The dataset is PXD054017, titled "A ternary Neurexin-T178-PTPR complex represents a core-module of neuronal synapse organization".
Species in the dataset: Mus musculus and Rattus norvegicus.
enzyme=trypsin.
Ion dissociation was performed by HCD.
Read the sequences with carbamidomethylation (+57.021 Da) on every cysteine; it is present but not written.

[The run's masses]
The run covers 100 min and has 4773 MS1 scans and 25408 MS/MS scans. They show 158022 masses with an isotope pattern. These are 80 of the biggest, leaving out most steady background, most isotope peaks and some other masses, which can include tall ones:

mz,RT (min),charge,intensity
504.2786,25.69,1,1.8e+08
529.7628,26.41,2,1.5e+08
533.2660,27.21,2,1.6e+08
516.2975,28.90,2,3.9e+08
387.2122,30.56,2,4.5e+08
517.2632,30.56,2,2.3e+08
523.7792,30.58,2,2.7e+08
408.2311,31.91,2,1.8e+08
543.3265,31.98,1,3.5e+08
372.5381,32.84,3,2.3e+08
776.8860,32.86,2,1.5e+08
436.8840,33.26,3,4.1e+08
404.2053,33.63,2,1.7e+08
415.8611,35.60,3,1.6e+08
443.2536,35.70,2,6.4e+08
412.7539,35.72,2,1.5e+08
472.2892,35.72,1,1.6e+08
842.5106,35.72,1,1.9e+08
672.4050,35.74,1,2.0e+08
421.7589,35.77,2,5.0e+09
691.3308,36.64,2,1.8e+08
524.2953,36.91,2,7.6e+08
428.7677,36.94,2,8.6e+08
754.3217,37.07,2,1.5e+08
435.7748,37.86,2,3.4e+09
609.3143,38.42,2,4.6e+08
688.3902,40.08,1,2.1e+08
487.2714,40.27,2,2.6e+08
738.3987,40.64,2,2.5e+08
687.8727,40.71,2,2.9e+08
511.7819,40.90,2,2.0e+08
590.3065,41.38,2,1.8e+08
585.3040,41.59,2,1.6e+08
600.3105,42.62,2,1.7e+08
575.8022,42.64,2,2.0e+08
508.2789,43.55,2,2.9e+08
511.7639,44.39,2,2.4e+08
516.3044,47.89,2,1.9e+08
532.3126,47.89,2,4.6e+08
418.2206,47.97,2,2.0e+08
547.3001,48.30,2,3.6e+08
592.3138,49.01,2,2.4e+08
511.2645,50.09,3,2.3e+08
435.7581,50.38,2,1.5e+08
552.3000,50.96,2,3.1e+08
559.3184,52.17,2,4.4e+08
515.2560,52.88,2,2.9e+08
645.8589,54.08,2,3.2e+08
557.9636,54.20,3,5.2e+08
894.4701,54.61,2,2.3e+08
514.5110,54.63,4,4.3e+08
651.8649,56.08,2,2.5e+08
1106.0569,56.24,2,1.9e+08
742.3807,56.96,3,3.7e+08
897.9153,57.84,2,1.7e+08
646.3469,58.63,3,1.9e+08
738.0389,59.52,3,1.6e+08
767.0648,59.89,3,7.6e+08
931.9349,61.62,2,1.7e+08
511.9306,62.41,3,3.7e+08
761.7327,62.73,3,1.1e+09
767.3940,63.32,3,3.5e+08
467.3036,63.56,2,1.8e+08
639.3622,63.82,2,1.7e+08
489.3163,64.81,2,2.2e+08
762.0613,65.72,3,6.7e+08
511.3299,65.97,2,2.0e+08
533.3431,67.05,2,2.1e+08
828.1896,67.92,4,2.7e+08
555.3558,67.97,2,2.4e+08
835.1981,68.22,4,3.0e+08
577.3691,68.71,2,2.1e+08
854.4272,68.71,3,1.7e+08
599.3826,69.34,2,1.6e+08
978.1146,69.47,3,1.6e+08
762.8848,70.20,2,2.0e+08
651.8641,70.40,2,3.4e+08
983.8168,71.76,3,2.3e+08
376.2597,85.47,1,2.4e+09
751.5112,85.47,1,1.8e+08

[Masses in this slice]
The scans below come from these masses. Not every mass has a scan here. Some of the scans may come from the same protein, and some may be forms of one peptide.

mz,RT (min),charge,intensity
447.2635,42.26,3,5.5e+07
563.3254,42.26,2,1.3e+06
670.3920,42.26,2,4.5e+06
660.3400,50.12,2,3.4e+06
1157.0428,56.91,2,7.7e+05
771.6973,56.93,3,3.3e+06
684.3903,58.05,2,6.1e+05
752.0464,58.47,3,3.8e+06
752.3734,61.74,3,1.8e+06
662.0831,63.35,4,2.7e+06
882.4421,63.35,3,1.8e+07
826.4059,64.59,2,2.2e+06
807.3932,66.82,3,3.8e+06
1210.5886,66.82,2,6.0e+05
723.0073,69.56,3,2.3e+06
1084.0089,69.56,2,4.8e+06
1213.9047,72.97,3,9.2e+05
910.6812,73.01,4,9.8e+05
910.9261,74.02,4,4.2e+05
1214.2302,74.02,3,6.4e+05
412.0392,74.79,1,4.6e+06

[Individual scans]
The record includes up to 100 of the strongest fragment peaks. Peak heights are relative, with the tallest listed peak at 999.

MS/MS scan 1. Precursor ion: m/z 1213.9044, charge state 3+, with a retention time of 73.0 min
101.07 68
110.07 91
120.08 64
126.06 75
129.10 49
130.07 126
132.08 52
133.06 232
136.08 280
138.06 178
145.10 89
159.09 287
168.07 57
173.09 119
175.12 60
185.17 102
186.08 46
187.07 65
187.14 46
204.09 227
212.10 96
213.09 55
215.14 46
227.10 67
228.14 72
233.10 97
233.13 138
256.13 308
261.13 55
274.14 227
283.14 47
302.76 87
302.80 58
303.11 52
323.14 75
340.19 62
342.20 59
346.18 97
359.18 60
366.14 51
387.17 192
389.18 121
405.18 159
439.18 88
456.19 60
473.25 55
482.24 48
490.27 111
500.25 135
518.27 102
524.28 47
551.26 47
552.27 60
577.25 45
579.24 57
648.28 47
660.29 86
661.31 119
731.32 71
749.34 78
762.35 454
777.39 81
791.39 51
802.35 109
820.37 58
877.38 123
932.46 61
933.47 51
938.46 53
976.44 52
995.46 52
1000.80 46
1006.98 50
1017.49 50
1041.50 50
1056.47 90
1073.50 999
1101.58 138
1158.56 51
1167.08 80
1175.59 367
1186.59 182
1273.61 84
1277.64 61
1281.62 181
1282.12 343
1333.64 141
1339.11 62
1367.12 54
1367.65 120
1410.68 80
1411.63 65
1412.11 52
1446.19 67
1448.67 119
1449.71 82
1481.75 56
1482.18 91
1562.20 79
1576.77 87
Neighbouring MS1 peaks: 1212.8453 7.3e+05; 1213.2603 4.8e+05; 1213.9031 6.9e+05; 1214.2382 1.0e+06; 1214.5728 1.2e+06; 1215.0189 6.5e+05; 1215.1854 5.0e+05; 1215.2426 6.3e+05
Matched peaks: 175.12 is y1 +R, 346.18 is y3 +NG, 661.31 is y6 +SNN, 762.35 is y7 +T, 877.38 is y8 +D, 976.44 is y9 +V, 1073.50 is y10 +P, 1186.59 is y11 +L, 1333.64 is y12 +F, 1448.67 is y13 +D, 1576.77 is y14 +K, 1175.59 is y20^2, 1281.62 is y22^2 +PD, 1367.12 is y24^2 +GN, 1410.68 is y25^2 +S, 1446.19 is y26^2 +A, 173.09 is b2 +TA, 274.14 is b3 +T, 405.18 is b4 +M, 518.27 is b5 +L, 749.34 is b7 +CA, 820.37 is b8 +A, 1056.47 is y10-NH3, 1167.08 is y20-NH3^2, 256.13 is b3-H2O, 387.17 is b4-H2O, 500.25 is b5-H2O, 660.29 is b6-H2O, 731.32 is b7-H2O, 802.35 is b8-H2O, 145.10 is a2, 490.27 is a5, 187.14 is internal IT-CO, 212.10 is internal NP, 213.09 is internal PD, 215.14 is internal IT, 227.10 is internal PE, 233.10 is internal TM, 303.11 is internal CAA, 552.27 is internal PDPEI, 120.08 is immonium F, 159.09 is immonium W, 1282.12 is y22^2 iso1
Peptide: TATMLCAASGNPDPEITWFKDFLPVDTSNNNGR (99%)
Source protein: Receptor-type tyrosine-protein phosphatase delta (Ptprd, Q64487, Mus musculus)

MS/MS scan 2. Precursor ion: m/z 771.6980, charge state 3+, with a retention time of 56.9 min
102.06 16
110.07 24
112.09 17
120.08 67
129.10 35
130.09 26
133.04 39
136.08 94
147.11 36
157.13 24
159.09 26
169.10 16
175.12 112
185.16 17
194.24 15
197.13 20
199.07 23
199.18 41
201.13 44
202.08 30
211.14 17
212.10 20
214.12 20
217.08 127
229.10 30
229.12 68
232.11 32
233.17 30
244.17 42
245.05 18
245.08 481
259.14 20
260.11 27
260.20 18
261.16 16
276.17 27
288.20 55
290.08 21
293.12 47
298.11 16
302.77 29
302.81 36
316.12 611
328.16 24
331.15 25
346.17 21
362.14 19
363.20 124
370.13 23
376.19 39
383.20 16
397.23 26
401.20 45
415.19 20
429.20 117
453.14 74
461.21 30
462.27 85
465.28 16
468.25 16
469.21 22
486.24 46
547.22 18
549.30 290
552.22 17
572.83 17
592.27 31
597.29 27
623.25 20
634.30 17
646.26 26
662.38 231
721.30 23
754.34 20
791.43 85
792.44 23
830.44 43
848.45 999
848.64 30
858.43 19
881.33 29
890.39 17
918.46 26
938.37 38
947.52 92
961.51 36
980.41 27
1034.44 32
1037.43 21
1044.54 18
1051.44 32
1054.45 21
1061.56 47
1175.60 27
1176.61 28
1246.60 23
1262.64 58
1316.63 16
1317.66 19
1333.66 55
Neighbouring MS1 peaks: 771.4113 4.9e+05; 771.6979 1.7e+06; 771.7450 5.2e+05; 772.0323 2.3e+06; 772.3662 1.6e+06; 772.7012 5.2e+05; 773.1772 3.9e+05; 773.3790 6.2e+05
Matched peaks: 175.12 is y1 +R, 276.17 is y2 +T, 363.20 is y3 +S, 462.27 is y4 +V, 549.30 is y5 +S, 662.38 is y6 +I, 791.43 is y7 +E, 848.45 is y8 +G, 947.52 is y9 +V, 1061.56 is y10 +N, 1175.60 is y11 +N, 1262.64 is y12 +S, 1333.66 is y13 +A, 245.08 is b2 +DE, 316.12 is b3 +A, 429.20 is b4 +I, 592.27 is b5 +Y, 721.30 is b6 +E, 881.33 is b7 +C, 980.41 is b8 +V, 1051.44 is b9 +A, 259.14 is y2-NH3, 346.17 is y3-NH3, 830.44 is y8-H2O, 1044.54 is y10-NH3, 1316.63 is y13-NH3, 217.08 is a2, 401.20 is a4, 201.13 is internal IS, 202.08 is internal SN, 214.12 is internal NV, 229.10 is internal NN, 232.11 is internal CV-CO, 260.11 is internal CV, 290.08 is internal EC, 293.12 is internal YE, 328.16 is internal NNV, 331.15 is internal CVA, 415.19 is internal SNNV, 453.14 is internal YEC, 102.06 is immonium E, 112.09 is immonium R-NH3, 133.04 is immonium C(cam), 136.08 is immonium Y, 1176.61 is y11 iso1
Peptide: DEAIYECVASNNVGEISVSTR (99%)
Source protein: Receptor-type tyrosine-protein phosphatase delta (Ptprd, Q64487, Mus musculus)

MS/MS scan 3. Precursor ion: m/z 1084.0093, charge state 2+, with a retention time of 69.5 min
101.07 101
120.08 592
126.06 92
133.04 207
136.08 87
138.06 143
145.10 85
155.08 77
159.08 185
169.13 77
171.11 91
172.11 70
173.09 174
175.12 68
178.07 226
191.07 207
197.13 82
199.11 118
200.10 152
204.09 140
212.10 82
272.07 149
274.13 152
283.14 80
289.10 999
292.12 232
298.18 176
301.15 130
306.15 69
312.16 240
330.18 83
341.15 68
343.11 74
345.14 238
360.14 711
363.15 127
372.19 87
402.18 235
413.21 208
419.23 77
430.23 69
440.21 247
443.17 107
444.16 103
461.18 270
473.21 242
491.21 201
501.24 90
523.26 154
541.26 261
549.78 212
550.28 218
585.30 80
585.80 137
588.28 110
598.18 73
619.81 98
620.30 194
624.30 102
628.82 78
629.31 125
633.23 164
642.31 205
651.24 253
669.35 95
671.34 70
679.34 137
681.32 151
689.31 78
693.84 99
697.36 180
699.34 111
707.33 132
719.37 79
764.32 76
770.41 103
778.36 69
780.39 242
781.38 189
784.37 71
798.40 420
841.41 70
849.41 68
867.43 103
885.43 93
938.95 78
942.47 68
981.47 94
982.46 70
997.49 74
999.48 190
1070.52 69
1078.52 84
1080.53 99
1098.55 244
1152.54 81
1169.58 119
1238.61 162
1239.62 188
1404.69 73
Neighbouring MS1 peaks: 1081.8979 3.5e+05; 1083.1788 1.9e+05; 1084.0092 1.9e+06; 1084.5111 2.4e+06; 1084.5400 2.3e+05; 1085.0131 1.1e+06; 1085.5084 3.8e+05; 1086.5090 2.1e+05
Matched peaks: 191.07 is y2 +GD, 292.12 is y3 +T, 363.15 is y4 +A, 491.21 is y5 +Q, 651.24 is y6 +C, 764.32 is y7 +I, 199.11 is b2 +TP, 298.18 is b3 +V, 413.21 is b4 +D, 541.26 is b5 +Q, 642.31 is b6 +T, 699.34 is b7 +G, 798.40 is b8 +V, 885.43 is b9 +S, 942.47 is b10 +G, 999.48 is b11 +G, 1098.55 is b12 +V, 1169.58 is b13 +A, 345.14 is y4-H2O, 473.21 is y5-H2O, 633.23 is y6-H2O, 523.26 is b5-H2O, 624.30 is b6-H2O, 681.32 is b7-H2O, 780.39 is b8-H2O, 781.38 is b8-NH3, 867.43 is b9-H2O, 981.47 is b11-H2O, 982.46 is b11-NH3, 1080.53 is b12-H2O, 1152.54 is b13-NH3, 1238.61 is b14-H2O, 171.11 is a2, 671.34 is a7, 770.41 is a8, 283.14 is internal QAT-H2O, 301.15 is internal QAT, 306.15 is internal ASF, 312.16 is internal PVD, 360.14 is internal CQA, 402.18 is internal ICQ, 419.23 is internal ASFI, 440.21 is internal PVDQ, 461.18 is internal CQAT, 101.07 is immonium Q, 120.08 is immonium F, 133.04 is immonium C(cam), 1239.62 is b14-H2O iso1
Peptide: TPVDQTGVSGGVASFICQATGD (99%)
Source protein: Receptor-type tyrosine-protein phosphatase delta (Ptprd, Q64487, Mus musculus)

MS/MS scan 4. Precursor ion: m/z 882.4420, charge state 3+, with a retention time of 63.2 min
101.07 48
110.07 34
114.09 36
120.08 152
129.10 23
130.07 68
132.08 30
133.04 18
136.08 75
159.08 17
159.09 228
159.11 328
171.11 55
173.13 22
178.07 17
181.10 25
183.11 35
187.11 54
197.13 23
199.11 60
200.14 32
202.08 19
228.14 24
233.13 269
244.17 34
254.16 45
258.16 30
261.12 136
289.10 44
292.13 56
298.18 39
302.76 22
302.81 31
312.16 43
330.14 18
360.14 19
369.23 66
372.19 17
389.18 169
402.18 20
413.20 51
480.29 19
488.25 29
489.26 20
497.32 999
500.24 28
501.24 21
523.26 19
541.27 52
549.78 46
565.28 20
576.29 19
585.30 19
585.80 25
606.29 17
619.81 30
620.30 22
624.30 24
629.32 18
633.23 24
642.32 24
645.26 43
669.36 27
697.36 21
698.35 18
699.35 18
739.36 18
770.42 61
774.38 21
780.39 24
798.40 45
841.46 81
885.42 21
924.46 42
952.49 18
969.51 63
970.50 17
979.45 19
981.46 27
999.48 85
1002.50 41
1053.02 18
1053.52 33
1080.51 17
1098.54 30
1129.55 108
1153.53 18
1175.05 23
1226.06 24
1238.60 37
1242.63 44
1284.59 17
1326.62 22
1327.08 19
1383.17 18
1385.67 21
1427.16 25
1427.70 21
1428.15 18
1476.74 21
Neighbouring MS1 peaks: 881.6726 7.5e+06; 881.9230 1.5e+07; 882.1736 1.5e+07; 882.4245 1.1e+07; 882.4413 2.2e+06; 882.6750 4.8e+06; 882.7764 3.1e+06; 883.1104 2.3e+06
Against scan 3, the neutral mass is about 478.30 Da heavier. Shared peaks include scan 3's b2, b3, b4, b5, b6, b8, b11 and b12. Moved by the same mass: scan 3's y2 to 669.36 (y6 here), y3 to 770.42 (y7 here), y4 to 841.46 (y8 here), y5 to 969.51 (y9 here), y6 to 1129.55 (y10 here).
Matched peaks: 244.17 is y2 +PK, 497.32 is y4 +PR, 669.36 is y6 +GD, 770.42 is y7 +T, 841.46 is y8 +A, 969.51 is y9 +Q, 1129.55 is y10 +C, 565.28 is y10^2, 1242.63 is y11 +I, 1476.74 is y13 +SF, 774.38 is y14^2 +A, 924.46 is y18^2, 1002.50 is y20^2 +GV, 1053.02 is y21^2 +T, 199.11 is b2 +TP, 298.18 is b3 +V, 413.20 is b4 +D, 541.27 is b5 +Q, 642.32 is b6 +T, 798.40 is b8 +GV, 999.48 is b11 +SGG, 1098.54 is b12 +V, 129.10 is y1-H2O, 480.29 is y4-NH3, 952.49 is y9-NH3, 181.10 is b2-H2O, 523.26 is b5-H2O, 624.30 is b6-H2O, 780.39 is b8-H2O, 981.46 is b11-H2O, 1238.60 is b14-H2O, 1385.67 is b15-H2O, 171.11 is a2, 159.08 is internal TG, 159.11 is internal VS-CO, 187.11 is internal VS, 197.13 is internal PV, 202.08 is internal SGG, 228.14 is internal GVA, 254.16 is internal PR, 289.10 is internal CQ, 312.16 is internal PVD, 360.14 is internal CQA, 402.18 is internal ICQ, 101.07 is immonium Q, 120.08 is immonium F, 133.04 is immonium C(cam), 1053.52 is y21^2 iso1
Peptide: TPVDQTGVSGGVASFICQATGDPRPK (98%)
Source protein: Receptor-type tyrosine-protein phosphatase delta (Ptprd, Q64487, Mus musculus)

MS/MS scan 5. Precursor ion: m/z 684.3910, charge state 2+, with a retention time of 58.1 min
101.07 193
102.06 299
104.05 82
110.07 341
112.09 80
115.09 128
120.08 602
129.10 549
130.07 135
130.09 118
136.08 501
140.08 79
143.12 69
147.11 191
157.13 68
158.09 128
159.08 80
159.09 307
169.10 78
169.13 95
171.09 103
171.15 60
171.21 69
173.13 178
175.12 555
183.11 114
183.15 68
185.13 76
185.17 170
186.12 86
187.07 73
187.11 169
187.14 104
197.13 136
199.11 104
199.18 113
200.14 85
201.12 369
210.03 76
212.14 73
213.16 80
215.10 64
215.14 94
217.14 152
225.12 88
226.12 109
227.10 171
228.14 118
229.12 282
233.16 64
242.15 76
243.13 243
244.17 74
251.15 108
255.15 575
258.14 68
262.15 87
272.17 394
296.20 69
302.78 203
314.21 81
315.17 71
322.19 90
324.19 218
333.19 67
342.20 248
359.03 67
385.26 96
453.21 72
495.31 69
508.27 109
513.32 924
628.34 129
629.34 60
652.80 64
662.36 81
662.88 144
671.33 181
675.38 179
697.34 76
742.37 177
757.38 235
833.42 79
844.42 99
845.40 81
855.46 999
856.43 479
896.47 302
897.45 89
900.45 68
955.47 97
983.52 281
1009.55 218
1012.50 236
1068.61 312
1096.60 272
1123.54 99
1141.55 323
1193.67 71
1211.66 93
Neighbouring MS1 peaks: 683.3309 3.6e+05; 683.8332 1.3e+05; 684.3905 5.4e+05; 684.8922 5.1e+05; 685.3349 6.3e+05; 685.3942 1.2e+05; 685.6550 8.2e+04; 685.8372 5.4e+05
Matched peaks: 175.12 is y1 +R, 272.17 is y2 +P, 385.26 is y3 +I, 513.32 is y4 +Q, 628.34 is y5 +D, 757.38 is y6 +E, 243.13 is b2 +[+27.9949]-LT, 342.20 is b3 +V, 855.46 is b7, 983.52 is b8 +Q, 1096.60 is b9 +I, 1193.67 is b10 +P, 158.09 is y1-NH3, 255.15 is y2-NH3, 495.31 is y4-H2O, 896.47 is y7-NH3, 1009.55 is y8-NH3, 225.12 is b2-H2O, 324.19 is b3-H2O, 215.14 is a2, 314.21 is a3, 1068.61 is a9, 675.38 is precursor-H2O^2, 101.07 is immonium Q, 102.06 is immonium E, 112.09 is immonium R-NH3
Peptide: [+27.9949]-LTVLREDQIPR (85%)
Source protein: Receptor-type tyrosine-protein phosphatase delta (Ptprd, Q64487, Mus musculus)

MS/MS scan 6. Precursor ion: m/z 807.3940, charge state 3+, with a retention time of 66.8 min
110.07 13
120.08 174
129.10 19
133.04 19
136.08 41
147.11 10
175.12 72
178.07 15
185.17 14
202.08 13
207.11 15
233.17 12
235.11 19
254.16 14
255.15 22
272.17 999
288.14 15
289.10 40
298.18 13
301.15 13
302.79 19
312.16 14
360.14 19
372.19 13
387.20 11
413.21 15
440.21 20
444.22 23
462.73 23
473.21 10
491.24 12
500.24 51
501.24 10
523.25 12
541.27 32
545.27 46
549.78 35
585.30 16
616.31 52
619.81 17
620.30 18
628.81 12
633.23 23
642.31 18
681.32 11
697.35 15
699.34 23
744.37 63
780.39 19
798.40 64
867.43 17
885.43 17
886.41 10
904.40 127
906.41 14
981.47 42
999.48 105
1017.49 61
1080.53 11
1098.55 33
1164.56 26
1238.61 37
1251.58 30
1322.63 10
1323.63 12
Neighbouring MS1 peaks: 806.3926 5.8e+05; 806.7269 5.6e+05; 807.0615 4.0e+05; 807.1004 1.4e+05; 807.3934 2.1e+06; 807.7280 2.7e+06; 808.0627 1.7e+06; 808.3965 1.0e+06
Relative to scan 4, this peptide measures about 225.14 Da lighter. Shared peaks include that scan's b3, b4, b5, b6, b8, b11 and b12. Shifted by that mass: scan 4's y4 to 272.17 (y2 here), y6 to 444.22 (y4 here), y7 to 545.27 (y5 here), y8 to 616.31 (y6 here), y9 to 744.37 (y7 here).
Matched peaks: 175.12 is y1 +R, 272.17 is y2 +P, 387.20 is y3 +D, 444.22 is y4 +G, 545.27 is y5 +T, 616.31 is y6 +A, 744.37 is y7 +Q, 904.40 is y8 +C, 1017.49 is y9 +I, 1164.56 is y10 +F, 1251.58 is y11 +S, 1322.63 is y12 +A, 298.18 is b3 +TPV, 413.21 is b4 +D, 541.27 is b5 +Q, 642.31 is b6 +T, 699.34 is b7 +G, 798.40 is b8 +V, 885.43 is b9 +S, 999.48 is b11 +GG, 1098.55 is b12 +V, 254.16 is y2-H2O, 255.15 is y2-NH3, 500.24 is y9-H2O^2, 523.25 is b5-H2O, 681.32 is b7-H2O, 780.39 is b8-H2O, 867.43 is b9-H2O, 981.47 is b11-H2O, 1080.53 is b12-H2O, 1238.61 is b14-H2O, 202.08 is internal SGG, 207.11 is internal SF-CO, 235.11 is internal SF, 289.10 is internal CQ, 301.15 is internal QAT, 312.16 is internal PVD, 360.14 is internal CQA, 440.21 is internal PVDQ, 120.08 is immonium F, 133.04 is immonium C(cam), 1323.63 is y12 iso1
Peptide: TPVDQTGVSGGVASFICQATGDPR (99%)
Source protein: Receptor-type tyrosine-protein phosphatase delta (Ptprd, Q64487, Mus musculus)

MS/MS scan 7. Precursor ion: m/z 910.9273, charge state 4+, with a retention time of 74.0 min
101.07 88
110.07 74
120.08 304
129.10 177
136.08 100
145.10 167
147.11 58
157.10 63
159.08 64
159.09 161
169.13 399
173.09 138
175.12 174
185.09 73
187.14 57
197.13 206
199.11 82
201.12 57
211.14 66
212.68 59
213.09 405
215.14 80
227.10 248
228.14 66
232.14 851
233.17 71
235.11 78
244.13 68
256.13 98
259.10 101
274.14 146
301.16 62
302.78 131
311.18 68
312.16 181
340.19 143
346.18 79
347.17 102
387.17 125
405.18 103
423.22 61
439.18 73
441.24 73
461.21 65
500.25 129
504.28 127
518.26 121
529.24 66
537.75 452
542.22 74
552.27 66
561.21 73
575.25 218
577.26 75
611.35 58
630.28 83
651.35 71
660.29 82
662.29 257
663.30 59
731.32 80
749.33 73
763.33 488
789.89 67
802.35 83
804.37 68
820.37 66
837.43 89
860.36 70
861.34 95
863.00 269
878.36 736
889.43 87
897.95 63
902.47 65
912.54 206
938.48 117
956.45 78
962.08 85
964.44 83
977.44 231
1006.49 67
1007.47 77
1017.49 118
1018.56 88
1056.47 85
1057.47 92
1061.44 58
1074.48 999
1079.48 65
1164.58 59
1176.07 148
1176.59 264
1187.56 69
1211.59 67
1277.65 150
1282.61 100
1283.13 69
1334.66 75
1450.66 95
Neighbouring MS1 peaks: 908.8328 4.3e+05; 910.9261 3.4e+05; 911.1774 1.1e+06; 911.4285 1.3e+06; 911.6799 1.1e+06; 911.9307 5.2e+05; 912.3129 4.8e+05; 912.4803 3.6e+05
Relative to scan 1, this peptide measures about 0.99 Da heavier. The peaks in common include that scan's b2, b3, b4, b5, b7, b8 and y1. Shifted by that mass: that scan's y3 to 347.17, y6 to 662.29, y7 to 763.33, y8 to 878.36, y9 to 977.44.
Matched peaks: 175.12 is y1 +R, 232.14 is y2 +G, 347.17 is y3 +N[+0.9840], 461.21 is y4 +N, 575.25 is y5 +N, 662.29 is y6 +S, 763.33 is y7 +T, 878.36 is y8 +D, 977.44 is y9 +V, 1074.48 is y10 +P, 537.75 is y10^2, 1187.56 is y11 +L, 1006.49 is y17^2, 1176.07 is y20^2 +PEI, 173.09 is b2 +TA, 274.14 is b3 +T, 405.18 is b4 +M, 518.26 is b5 +L, 749.33 is b7 +CA, 820.37 is b8 +A, 860.36 is y8-H2O, 861.34 is y8-NH3, 1056.47 is y10-H2O, 1057.47 is y10-NH3, 256.13 is b3-H2O, 387.17 is b4-H2O, 500.25 is b5-H2O, 660.29 is b6-H2O, 731.32 is b7-H2O, 802.35 is b8-H2O, 1061.44 is b11-NH3, 145.10 is a2, 159.08 is internal AS, 169.13 is internal PV-CO, 185.09 is internal PD-CO, 187.14 is internal IT-CO, 197.13 is internal PV, 199.11 is internal PE-CO, 211.14 is internal LP, 213.09 is internal PD, 215.14 is internal IT, 227.10 is internal PE, 244.13 is internal KD, 259.10 is internal SGN, 312.16 is internal PVD, 340.19 is internal PEI, 346.18 is internal TML, 439.18 is internal PDPE, 441.24 is internal PEIT, 504.28 is internal KDFL, 552.27 is internal PDPEI, 120.08 is immonium F, 159.09 is immonium W
Peptide: TATMLCAASGNPDPEITWFKDFLPVDTSNNN[+0.9840]GR (95%)
Source protein: Receptor-type tyrosine-protein phosphatase delta (Ptprd, Q64487, Mus musculus)

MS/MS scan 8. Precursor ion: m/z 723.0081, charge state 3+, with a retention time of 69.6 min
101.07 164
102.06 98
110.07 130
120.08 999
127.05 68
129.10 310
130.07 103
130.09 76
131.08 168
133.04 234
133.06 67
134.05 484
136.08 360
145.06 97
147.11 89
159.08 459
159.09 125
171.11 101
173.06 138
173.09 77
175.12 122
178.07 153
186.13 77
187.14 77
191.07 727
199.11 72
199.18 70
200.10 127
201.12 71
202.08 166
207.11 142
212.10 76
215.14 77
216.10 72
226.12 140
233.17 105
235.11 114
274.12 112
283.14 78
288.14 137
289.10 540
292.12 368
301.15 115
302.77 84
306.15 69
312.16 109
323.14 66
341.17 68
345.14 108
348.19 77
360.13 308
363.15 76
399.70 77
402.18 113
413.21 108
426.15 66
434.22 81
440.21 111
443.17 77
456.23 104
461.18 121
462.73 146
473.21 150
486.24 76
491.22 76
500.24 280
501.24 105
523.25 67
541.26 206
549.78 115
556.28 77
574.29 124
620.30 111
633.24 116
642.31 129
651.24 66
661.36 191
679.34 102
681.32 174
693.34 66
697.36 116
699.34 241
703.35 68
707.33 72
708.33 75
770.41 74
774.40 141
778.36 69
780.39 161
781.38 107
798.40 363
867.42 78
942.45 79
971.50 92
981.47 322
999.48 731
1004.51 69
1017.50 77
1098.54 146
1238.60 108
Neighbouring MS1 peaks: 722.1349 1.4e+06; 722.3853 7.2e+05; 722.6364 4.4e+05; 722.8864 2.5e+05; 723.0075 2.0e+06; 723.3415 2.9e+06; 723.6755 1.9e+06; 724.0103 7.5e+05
The same neutral mass as scan 3, at another charge and at about the same time. Recurring here: that scan's b8, b10, b11, b12, y2, y3, y4 and y6.
Matched peaks: 134.05 is y1 +D, 191.07 is y2 +G, 292.12 is y3 +T, 363.15 is y4 +A, 651.24 is y6 +CQ, 199.11 is b2 +TP, 413.21 is b4 +VD, 541.26 is b5 +Q, 642.31 is b6 +T, 699.34 is b7 +G, 798.40 is b8 +V, 942.45 is b10 +SG, 999.48 is b11 +G, 1098.54 is b12 +V, 173.06 is y2-H2O, 345.14 is y4-H2O, 633.24 is y6-H2O, 523.25 is b5-H2O, 681.32 is b7-H2O, 780.39 is b8-H2O, 781.38 is b8-NH3, 867.42 is b9-H2O, 981.47 is b11-H2O, 1238.60 is b14-H2O, 171.11 is a2, 770.41 is a8, 127.05 is internal SG-H2O, 131.08 is internal TG-CO, 145.06 is internal SG, 159.08 is internal TG, 173.09 is internal AT, 200.10 is internal QA, 202.08 is internal SGG, 207.11 is internal SF-CO, 235.11 is internal SF, 274.12 is internal IC, 283.14 is internal QAT-H2O, 288.14 is internal ASF-H2O, 289.10 is internal CQ, 301.15 is internal QAT, 306.15 is internal ASF, 312.16 is internal PVD, 348.19 is internal SFI, 360.13 is internal CQA, 402.18 is internal ICQ, 440.21 is internal PVDQ, 461.18 is internal CQAT, 101.07 is immonium Q, 120.08 is immonium F, 133.04 is immonium C(cam)
Peptide: TPVDQTGVSGGVASFICQATGD (99%)
Source protein: Receptor-type tyrosine-protein phosphatase delta (Ptprd, Q64487, Mus musculus)

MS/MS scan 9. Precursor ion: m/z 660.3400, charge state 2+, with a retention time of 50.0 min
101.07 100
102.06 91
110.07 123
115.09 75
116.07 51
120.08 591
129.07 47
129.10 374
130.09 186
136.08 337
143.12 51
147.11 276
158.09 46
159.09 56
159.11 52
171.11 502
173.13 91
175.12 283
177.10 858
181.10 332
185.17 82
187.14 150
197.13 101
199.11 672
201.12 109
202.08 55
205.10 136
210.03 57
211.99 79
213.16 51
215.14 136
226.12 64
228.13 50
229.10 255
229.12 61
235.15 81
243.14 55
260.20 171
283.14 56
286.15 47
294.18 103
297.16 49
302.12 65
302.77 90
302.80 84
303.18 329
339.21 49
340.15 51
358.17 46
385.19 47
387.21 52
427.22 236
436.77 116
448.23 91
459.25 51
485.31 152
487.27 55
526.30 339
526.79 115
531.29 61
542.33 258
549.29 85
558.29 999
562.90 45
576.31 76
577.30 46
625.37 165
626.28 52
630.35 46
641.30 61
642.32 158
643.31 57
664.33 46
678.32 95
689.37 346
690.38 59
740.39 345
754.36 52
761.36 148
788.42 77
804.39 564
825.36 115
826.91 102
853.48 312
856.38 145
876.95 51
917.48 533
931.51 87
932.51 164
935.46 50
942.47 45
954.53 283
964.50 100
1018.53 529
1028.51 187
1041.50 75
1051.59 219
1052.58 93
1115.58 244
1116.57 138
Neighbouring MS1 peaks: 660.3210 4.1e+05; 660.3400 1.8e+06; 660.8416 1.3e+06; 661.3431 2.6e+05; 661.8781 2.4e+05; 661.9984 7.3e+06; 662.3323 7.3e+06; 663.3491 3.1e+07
Matched peaks: 147.11 is y1 +K, 260.20 is y2 +L, 485.31 is y4 +PQ, 542.33 is y5 +G, 689.37 is y6 +M[+15.9949], 804.39 is y7 +D, 917.48 is y8 +I, 1018.53 is y9 +T, 1115.58 is y10 +P, 558.29 is y10^2, 205.10 is b2 +GF, 129.10 is y1-H2O, 130.09 is y1-NH3, 625.37 is y6-CH4SO, 740.39 is y7-CH4SO, 853.48 is y8-CH4SO, 954.53 is y9-CH4SO, 526.30 is y10-CH4SO^2, 549.29 is y10-H2O^2, 385.19 is b4-H2O, 177.10 is a2, 283.14 is internal GPQ, 302.12 is internal M[+15.9949]GP, 339.21 is internal PQL, 427.22 is internal PTID, 101.07 is immonium Q, 120.08 is immonium F
Peptide: GFPTIDM[+15.9949]GPQLK (99%)
Source protein: Receptor-type tyrosine-protein phosphatase delta (Ptprd, Q64487, Mus musculus) (or a close relative)

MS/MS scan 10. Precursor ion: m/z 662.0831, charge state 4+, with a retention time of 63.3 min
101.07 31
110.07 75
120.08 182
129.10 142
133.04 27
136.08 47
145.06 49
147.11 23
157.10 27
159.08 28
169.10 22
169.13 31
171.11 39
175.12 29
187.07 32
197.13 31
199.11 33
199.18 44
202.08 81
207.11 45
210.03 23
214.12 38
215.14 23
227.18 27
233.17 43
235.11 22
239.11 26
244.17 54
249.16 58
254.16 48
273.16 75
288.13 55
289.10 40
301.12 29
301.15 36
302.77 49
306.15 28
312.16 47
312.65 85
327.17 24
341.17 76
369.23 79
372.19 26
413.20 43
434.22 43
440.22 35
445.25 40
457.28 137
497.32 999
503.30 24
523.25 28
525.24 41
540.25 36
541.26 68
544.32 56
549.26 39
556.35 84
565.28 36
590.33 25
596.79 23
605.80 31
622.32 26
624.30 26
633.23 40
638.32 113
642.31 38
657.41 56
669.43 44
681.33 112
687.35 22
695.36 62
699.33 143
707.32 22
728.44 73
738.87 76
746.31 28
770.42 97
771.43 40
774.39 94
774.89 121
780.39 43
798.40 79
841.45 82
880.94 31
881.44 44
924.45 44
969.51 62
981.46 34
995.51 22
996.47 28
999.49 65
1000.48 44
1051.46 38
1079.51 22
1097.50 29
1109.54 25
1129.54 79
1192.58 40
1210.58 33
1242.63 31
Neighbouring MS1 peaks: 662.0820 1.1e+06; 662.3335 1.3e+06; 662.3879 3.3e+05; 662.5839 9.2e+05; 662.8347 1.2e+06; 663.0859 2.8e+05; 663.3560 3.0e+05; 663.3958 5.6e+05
The same neutral mass as scan 4, at another charge and at about the same time. The peaks in common include scan 4's y7, y8, y9, y10, y10^2, y11, y14^2 and y18^2.
Matched peaks: 147.11 is y1 +K, 244.17 is y2 +P, 497.32 is y4 +PR, 249.16 is y4^2, 770.42 is y7 +TGD, 841.45 is y8 +A, 969.51 is y9 +Q, 1129.54 is y10 +C, 565.28 is y10^2, 1242.63 is y11 +I, 695.36 is y12^2 +F, 738.87 is y13^2 +S, 774.39 is y14^2 +A, 880.94 is y17^2 +GGV, 924.45 is y18^2 +S, 199.11 is b2 +TP, 413.20 is b4 +VD, 541.26 is b5 +Q, 642.31 is b6 +T, 699.33 is b7 +G, 798.40 is b8 +V, 999.49 is b11 +SGG, 129.10 is y1-H2O, 523.25 is b5-H2O, 624.30 is b6-H2O, 681.33 is b7-H2O, 780.39 is b8-H2O, 981.46 is b11-H2O, 1192.58 is b24-H2O^2, 171.11 is a2, 145.06 is internal SG, 157.10 is internal GV, 159.08 is internal TG, 169.13 is internal PV-CO, 197.13 is internal PV, 202.08 is internal SGG, 207.11 is internal SF-CO, 214.12 is internal GGV, 235.11 is internal SF, 254.16 is internal PR, 288.13 is internal ASF-H2O, 289.10 is internal CQ, 301.15 is internal QAT, 306.15 is internal ASF, 312.16 is internal PVD, 440.22 is internal PVDQ, 101.07 is immonium Q, 120.08 is immonium F, 133.04 is immonium C(cam), 774.89 is y14^2 iso1, 881.44 is y17^2 iso1
Peptide: TPVDQTGVSGGVASFICQATGDPRPK (99%)
Source protein: Receptor-type tyrosine-protein phosphatase delta (Ptprd, Q64487, Mus musculus)

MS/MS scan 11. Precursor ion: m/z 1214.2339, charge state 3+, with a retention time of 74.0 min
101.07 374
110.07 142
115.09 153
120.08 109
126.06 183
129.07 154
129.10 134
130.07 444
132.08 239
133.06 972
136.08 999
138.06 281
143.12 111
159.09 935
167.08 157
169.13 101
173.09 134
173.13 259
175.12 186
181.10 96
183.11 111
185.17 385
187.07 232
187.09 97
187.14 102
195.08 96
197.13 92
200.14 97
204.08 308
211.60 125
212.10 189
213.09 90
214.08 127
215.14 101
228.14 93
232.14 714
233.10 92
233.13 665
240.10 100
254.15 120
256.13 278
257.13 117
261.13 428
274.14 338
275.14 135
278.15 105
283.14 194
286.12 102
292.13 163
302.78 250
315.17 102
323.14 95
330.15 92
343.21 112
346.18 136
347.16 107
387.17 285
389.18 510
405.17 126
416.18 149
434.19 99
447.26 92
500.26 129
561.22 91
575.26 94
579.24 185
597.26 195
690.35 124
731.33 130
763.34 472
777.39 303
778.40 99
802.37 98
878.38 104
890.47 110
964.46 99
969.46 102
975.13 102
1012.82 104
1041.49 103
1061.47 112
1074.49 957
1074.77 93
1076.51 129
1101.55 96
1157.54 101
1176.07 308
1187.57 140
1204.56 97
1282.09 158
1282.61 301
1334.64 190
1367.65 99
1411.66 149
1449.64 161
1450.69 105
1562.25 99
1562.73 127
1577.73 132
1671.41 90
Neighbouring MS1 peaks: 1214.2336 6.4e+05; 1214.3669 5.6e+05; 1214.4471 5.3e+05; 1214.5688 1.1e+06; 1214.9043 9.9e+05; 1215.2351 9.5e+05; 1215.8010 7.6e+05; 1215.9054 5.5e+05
Same neutral mass as scan 7, at another charge and at about the same time. Shared peaks include that scan's b3, y1, y2, y5, y7, y10, y11 and y20^2.
Matched peaks: 175.12 is y1 +R, 232.14 is y2 +G, 575.26 is y5 +NNN[+0.9840], 763.34 is y7 +TS, 1074.49 is y10 +PVD, 1187.57 is y11 +L, 1334.64 is y12 +F, 1176.07 is y20^2, 1367.65 is y24^2, 173.09 is b2 +TA, 274.14 is b3 +T, 330.15 is y3-NH3, 323.14 is y6-NH3^2, 256.13 is b3-H2O, 387.17 is b4-H2O, 500.26 is b5-H2O, 731.33 is b7-H2O, 802.37 is b8-H2O, 346.18 is internal TML, 120.08 is immonium F, 159.09 is immonium W
Peptide: TATMLCAASGNPDPEITWFKDFLPVDTSNNN[+0.9840]GR (70%) / TATMLCAASGNPDPEITWFKDFLPVDTSNN[+0.9840]NGR (10%)
These differ only in where the modification sits.
Source protein: Receptor-type tyrosine-protein phosphatase delta (Ptprd, Q64487, Mus musculus)

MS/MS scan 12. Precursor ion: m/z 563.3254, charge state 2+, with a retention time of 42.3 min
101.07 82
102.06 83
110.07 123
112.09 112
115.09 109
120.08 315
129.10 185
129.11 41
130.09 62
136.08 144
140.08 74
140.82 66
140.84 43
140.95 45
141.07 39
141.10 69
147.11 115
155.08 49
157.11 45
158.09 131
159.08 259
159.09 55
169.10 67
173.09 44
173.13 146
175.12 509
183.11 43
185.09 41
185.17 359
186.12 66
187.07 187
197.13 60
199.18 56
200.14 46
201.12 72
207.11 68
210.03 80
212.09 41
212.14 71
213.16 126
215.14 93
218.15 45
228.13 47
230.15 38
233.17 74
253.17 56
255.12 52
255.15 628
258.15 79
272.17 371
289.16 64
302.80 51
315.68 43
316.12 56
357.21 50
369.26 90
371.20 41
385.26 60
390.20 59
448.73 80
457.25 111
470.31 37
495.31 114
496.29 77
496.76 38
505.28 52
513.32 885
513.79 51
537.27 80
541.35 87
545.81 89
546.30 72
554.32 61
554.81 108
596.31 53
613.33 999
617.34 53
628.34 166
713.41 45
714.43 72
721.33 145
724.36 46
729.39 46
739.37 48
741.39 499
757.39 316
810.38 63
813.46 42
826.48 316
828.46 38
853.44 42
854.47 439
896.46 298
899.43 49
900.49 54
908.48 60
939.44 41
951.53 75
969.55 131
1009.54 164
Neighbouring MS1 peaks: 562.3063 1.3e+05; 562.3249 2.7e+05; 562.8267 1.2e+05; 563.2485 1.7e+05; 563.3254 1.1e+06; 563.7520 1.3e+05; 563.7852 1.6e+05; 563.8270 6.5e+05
Relative to scan 5, the neutral mass is about 242.13 Da lighter. The peaks in common include that scan's y1, y2, y3, y4, y5 and y6. Moved by the same mass: scan 5's b7 to 613.33 (b5 here), b8 to 741.39 (b6 here), b9 to 854.47 (b7 here), b10 to 951.53 (b8 here).
Matched peaks: 175.12 is y1 +R, 272.17 is y2 +P, 385.26 is y3 +I, 513.32 is y4 +Q, 628.34 is y5 +D, 757.39 is y6 +E, 457.25 is y7^2 +R, 513.79 is y8^2 +L, 213.16 is b2 +VL, 369.26 is b3 +R, 613.33 is b5 +ED, 741.39 is b6 +Q, 371.20 is b6^2, 854.47 is b7 +I, 951.53 is b8 +P, 157.11 is y1-H2O, 158.09 is y1-NH3, 255.15 is y2-NH3, 495.31 is y4-H2O, 496.29 is y4-NH3, 739.37 is y6-H2O, 896.46 is y7-NH3, 448.73 is y7-NH3^2, 505.28 is y8-NH3^2, 596.31 is b5-NH3, 185.17 is a2, 826.48 is a7, 554.32 is precursor-H2O^2, 554.81 is precursor-NH3^2, 101.07 is immonium Q, 102.06 is immonium E, 112.09 is immonium R-NH3, 129.11 is immonium R
Peptide: VLREDQIPR (99%)
Source protein: Receptor-type tyrosine-protein phosphatase delta (Ptprd, Q64487, Mus musculus)

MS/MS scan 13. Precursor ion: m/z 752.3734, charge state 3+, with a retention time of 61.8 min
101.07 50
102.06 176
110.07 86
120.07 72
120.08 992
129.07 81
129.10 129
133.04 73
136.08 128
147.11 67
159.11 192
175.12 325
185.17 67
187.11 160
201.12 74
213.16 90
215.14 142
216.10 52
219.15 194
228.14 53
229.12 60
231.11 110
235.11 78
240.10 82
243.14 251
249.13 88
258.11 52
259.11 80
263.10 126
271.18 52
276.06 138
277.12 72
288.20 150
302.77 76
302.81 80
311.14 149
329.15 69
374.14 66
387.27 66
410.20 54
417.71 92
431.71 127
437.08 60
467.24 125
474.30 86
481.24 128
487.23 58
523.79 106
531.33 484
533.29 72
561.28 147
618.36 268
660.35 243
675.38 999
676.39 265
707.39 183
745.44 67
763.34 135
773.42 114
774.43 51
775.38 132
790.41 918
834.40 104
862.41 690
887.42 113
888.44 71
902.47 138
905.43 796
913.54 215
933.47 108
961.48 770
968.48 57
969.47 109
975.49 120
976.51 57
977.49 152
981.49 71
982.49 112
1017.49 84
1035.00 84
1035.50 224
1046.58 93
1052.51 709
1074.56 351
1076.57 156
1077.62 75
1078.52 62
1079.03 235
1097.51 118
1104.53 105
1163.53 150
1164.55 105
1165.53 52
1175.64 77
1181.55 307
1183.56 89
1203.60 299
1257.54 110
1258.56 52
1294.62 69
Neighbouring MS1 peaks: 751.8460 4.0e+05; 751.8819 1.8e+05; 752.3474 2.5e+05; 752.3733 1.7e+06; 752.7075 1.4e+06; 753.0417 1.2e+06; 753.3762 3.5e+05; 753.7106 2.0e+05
Matched peaks: 175.12 is y1 +R, 288.20 is y2 +L, 387.27 is y3 +V, 474.30 is y4 +S, 531.33 is y5 +G, 618.36 is y6 +S, 675.38 is y7 +G, 790.41 is y8 +D, 905.43 is y9 +D, 1052.51 is y10 +F, 1181.55 is y11 +E, 1294.62 is y12 +I, 977.49 is y17^2, 1035.00 is y18^2 +N[+0.9840], 1078.52 is y19^2 +S, 187.11 is b2 +VS, 862.41 is b7, 431.71 is b7^2, 961.48 is b8 +V, 481.24 is b8^2, 1074.56 is b9 +I, 1203.60 is b10 +E, 271.18 is y2-NH3, 887.42 is y9-H2O, 1163.53 is y11-H2O, 968.48 is y17-H2O^2, 159.11 is a2, 185.17 is internal VI-CO, 201.12 is internal EV-CO, 213.16 is internal VI, 215.14 is internal IE-CO, 229.12 is internal EV, 235.11 is internal FD-CO, 243.14 is internal IE, 249.13 is internal FE-CO, 259.11 is internal FE-H2O, 263.10 is internal FD, 277.12 is internal FE, 487.23 is internal SN[+0.9840]QR, 561.28 is internal QRFE, 101.07 is immonium Q, 102.06 is immonium E, 120.08 is immonium F
Peptide: VSN[+0.9840]QRFEVIEFDDGSGSVLR (95%)
Source protein: Receptor-type tyrosine-protein phosphatase delta (Ptprd, Q64487, Mus musculus)

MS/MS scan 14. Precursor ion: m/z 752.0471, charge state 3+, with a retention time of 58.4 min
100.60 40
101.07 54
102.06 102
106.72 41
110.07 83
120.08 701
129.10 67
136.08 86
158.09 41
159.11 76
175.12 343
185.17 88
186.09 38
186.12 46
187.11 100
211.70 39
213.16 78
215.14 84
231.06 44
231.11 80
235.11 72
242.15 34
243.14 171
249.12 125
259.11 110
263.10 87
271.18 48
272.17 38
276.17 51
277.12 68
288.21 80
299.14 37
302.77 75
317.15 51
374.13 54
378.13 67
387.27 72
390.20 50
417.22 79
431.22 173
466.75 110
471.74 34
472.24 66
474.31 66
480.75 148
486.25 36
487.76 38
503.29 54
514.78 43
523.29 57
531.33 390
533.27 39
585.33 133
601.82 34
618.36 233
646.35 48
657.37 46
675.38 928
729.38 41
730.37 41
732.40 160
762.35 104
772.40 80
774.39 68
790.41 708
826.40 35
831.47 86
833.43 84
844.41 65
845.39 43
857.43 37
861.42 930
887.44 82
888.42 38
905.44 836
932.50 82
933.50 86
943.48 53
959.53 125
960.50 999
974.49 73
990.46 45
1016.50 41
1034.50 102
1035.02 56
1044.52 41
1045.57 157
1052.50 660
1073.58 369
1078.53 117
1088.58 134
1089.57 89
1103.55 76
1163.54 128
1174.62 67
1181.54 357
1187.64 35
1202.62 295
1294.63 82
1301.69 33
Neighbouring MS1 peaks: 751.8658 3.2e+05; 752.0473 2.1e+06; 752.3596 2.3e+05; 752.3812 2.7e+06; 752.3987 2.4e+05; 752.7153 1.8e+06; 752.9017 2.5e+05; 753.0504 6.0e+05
Compared with scan 13, this peptide measures about 0.98 Da lighter. Recurring here: that scan's y5, y6, y7, y8, y9, y10, y11 and y12. Moved by the same mass, divided by the ion's charge: scan 13's b7 to 861.42, b7^2 to 431.22, b8 to 960.50, b8^2 to 480.75, b9 to 1073.58.
Matched peaks: 175.12 is y1 +R, 288.21 is y2 +L, 387.27 is y3 +V, 474.31 is y4 +S, 531.33 is y5 +G, 618.36 is y6 +S, 675.38 is y7 +G, 790.41 is y8 +D, 905.44 is y9 +D, 1052.50 is y10 +F, 1181.54 is y11 +E, 1294.63 is y12 +I, 187.11 is b2 +VS, 861.42 is b7, 431.22 is b7^2, 960.50 is b8 +V, 480.75 is b8^2, 1073.58 is b9 +I, 1202.62 is b10 +E, 601.82 is b10^2, 158.09 is y1-NH3, 271.18 is y2-NH3, 657.37 is y7-H2O, 772.40 is y8-H2O, 1163.54 is y11-H2O, 826.40 is y15-H2O^2, 471.74 is b8-H2O^2, 472.24 is b8-NH3^2, 159.11 is a2, 833.43 is a7, 932.50 is a8, 1174.62 is a10, 185.17 is internal VI-CO, 213.16 is internal VI, 215.14 is internal IE-CO, 231.06 is internal DD, 235.11 is internal FD-CO, 243.14 is internal IE, 249.12 is internal FE-CO, 259.11 is internal FE-H2O, 263.10 is internal FD, 277.12 is internal FE, 378.13 is internal FDD, 486.25 is internal SNQR, 101.07 is immonium Q, 102.06 is immonium E, 120.08 is immonium F, 933.50 is a8 iso1
Peptide: VSNQRFEVIEFDDGSGSVLR (99%)
Source protein: Receptor-type tyrosine-protein phosphatase delta (Ptprd, Q64487, Mus musculus)

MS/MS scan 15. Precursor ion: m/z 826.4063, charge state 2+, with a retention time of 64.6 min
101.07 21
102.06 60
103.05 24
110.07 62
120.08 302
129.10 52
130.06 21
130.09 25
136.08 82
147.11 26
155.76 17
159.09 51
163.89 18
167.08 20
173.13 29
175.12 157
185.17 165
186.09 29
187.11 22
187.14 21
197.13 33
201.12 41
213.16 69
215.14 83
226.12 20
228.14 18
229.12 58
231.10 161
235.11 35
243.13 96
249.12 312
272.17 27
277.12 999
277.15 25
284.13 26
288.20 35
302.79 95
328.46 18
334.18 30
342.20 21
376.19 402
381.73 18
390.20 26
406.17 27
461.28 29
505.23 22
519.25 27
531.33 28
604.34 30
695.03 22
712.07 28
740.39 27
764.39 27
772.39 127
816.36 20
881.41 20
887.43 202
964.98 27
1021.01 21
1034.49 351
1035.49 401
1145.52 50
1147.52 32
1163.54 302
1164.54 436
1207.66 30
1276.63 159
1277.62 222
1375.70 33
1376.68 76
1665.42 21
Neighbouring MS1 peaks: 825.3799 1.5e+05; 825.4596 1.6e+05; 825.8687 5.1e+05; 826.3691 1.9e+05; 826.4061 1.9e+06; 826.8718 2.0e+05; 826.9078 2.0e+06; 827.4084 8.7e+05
Compared with scan 14, the neutral mass is about 602.32 Da lighter. Recurring here: scan 14's y1, y2 and y5.
Matched peaks: 175.12 is y1 +R, 288.20 is y2 +L, 531.33 is y5 +GSV, 772.39 is y8 +D[-18.0106]GS, 887.43 is y9 +D, 1034.49 is y10 +F, 1163.54 is y11 +E, 1276.63 is y12 +I, 1375.70 is y13 +V, 277.12 is b2 +FE, 376.19 is b3 +V, 1145.52 is y11-H2O, 249.12 is a2, 185.17 is internal VI-CO, 187.11 is internal SV, 201.12 is internal EV-CO, 213.16 is internal VI, 215.14 is internal IE-CO, 229.12 is internal EV, 243.13 is internal IE, 342.20 is internal EVI, 390.20 is internal IEF, 102.06 is immonium E, 120.08 is immonium F, 1035.49 is y10 iso1, 1164.54 is y11 iso1
Peptide: FEVIEFDD[-18.0106]GSGSVLR (55%) / FEVIEFDDGS[-18.0106]GSVLR (30%)
These differ only in where the modification sits.
Source protein: Receptor-type tyrosine-protein phosphatase delta (Ptprd, Q64487, Mus musculus)

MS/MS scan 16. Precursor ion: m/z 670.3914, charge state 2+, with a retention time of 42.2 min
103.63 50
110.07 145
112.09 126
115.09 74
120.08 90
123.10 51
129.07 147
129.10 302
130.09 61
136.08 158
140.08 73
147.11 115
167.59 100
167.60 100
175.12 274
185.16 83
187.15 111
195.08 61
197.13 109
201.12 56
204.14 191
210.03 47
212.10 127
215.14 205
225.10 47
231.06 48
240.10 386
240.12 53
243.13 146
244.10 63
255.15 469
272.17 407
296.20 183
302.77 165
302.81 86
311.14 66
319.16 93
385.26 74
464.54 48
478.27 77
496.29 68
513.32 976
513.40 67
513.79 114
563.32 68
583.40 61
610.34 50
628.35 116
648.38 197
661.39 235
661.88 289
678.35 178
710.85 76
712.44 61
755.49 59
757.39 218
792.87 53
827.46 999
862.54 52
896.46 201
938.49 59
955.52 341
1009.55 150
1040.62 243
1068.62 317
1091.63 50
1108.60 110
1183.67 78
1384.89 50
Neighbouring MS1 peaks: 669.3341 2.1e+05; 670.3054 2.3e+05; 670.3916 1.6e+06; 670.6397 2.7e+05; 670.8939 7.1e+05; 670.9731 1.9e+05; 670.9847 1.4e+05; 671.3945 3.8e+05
Compared with scan 5, this peptide measures about 28.00 Da lighter. Recurring here: scan 5's y1, y2, y3, y4, y5 and y6. Moved by the same mass: that scan's b2 to 215.14, b7 to 827.46, b8 to 955.52, b9 to 1068.62.
Matched peaks: 175.12 is y1 +R, 272.17 is y2 +P, 385.26 is y3 +I, 513.32 is y4 +Q, 628.35 is y5 +D, 757.39 is y6 +E, 513.79 is y8^2 +LR, 563.32 is y9^2 +V, 215.14 is b2 +LT, 583.40 is b5 +VLR, 712.44 is b6 +E, 827.46 is b7 +D, 955.52 is b8 +Q, 478.27 is b8^2, 1068.62 is b9 +I, 255.15 is y2-NH3, 496.29 is y4-NH3, 610.34 is y5-H2O, 896.46 is y7-NH3, 1009.55 is y8-NH3, 197.13 is b2-H2O, 296.20 is b3-H2O, 938.49 is b8-NH3, 187.15 is a2, 1040.62 is a9, 661.39 is precursor-H2O^2, 661.88 is precursor-NH3^2, 201.12 is internal TV, 244.10 is internal DQ, 112.09 is immonium R-NH3
Peptide: LTVLREDQIPR (99%)
Source protein: Receptor-type tyrosine-protein phosphatase delta (Ptprd, Q64487, Mus musculus)

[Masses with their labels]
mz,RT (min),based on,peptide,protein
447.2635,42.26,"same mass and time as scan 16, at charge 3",LTVLREDQIPR,Ptprd
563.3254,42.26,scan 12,VLREDQIPR,Ptprd
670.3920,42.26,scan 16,LTVLREDQIPR,Ptprd
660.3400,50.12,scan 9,GFPTIDM[+15.9949]GPQLK,Ptprd (or a close relative)
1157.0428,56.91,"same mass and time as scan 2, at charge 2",DEAIYECVASNNVGEISVSTR,Ptprd
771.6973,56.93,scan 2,DEAIYECVASNNVGEISVSTR,Ptprd
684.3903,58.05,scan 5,[+27.9949]-LTVLREDQIPR,Ptprd
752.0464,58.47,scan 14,VSNQRFEVIEFDDGSGSVLR,Ptprd
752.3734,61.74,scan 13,VSN[+0.9840]QRFEVIEFDDGSGSVLR,Ptprd
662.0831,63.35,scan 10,TPVDQTGVSGGVASFICQATGDPRPK,Ptprd
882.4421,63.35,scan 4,TPVDQTGVSGGVASFICQATGDPRPK,Ptprd
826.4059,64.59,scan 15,FEVIEFDD[-18.0106]GSGSVLR (site uncertain),Ptprd
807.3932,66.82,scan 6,TPVDQTGVSGGVASFICQATGDPR,Ptprd
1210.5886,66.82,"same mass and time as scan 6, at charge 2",TPVDQTGVSGGVASFICQATGDPR,Ptprd
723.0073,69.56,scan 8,TPVDQTGVSGGVASFICQATGD,Ptprd
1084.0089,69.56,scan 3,TPVDQTGVSGGVASFICQATGD,Ptprd
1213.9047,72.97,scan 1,TATMLCAASGNPDPEITWFKDFLPVDTSNNNGR,Ptprd
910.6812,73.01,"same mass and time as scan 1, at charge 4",TATMLCAASGNPDPEITWFKDFLPVDTSNNNGR,Ptprd
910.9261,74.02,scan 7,TATMLCAASGNPDPEITWFKDFLPVDTSNNN[+0.9840]GR,Ptprd
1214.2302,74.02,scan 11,TATMLCAASGNPDPEITWFKDFLPVDTSNNN[+0.9840]GR (site uncertain),Ptprd
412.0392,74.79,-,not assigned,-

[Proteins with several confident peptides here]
- Scans 1, 2, 3, 4, 5, 6, 7, 8, 9, 10, 11, 12, 13, 14, 15 and 16: 10 peptides of Receptor-type tyrosine-protein phosphatase delta (Ptprd, Q64487, Mus musculus). These scans cover residues 29-54, 64-83, 92-135 and 142-174 of its 1912 residues. 1 of the peptides could also come from a close relative.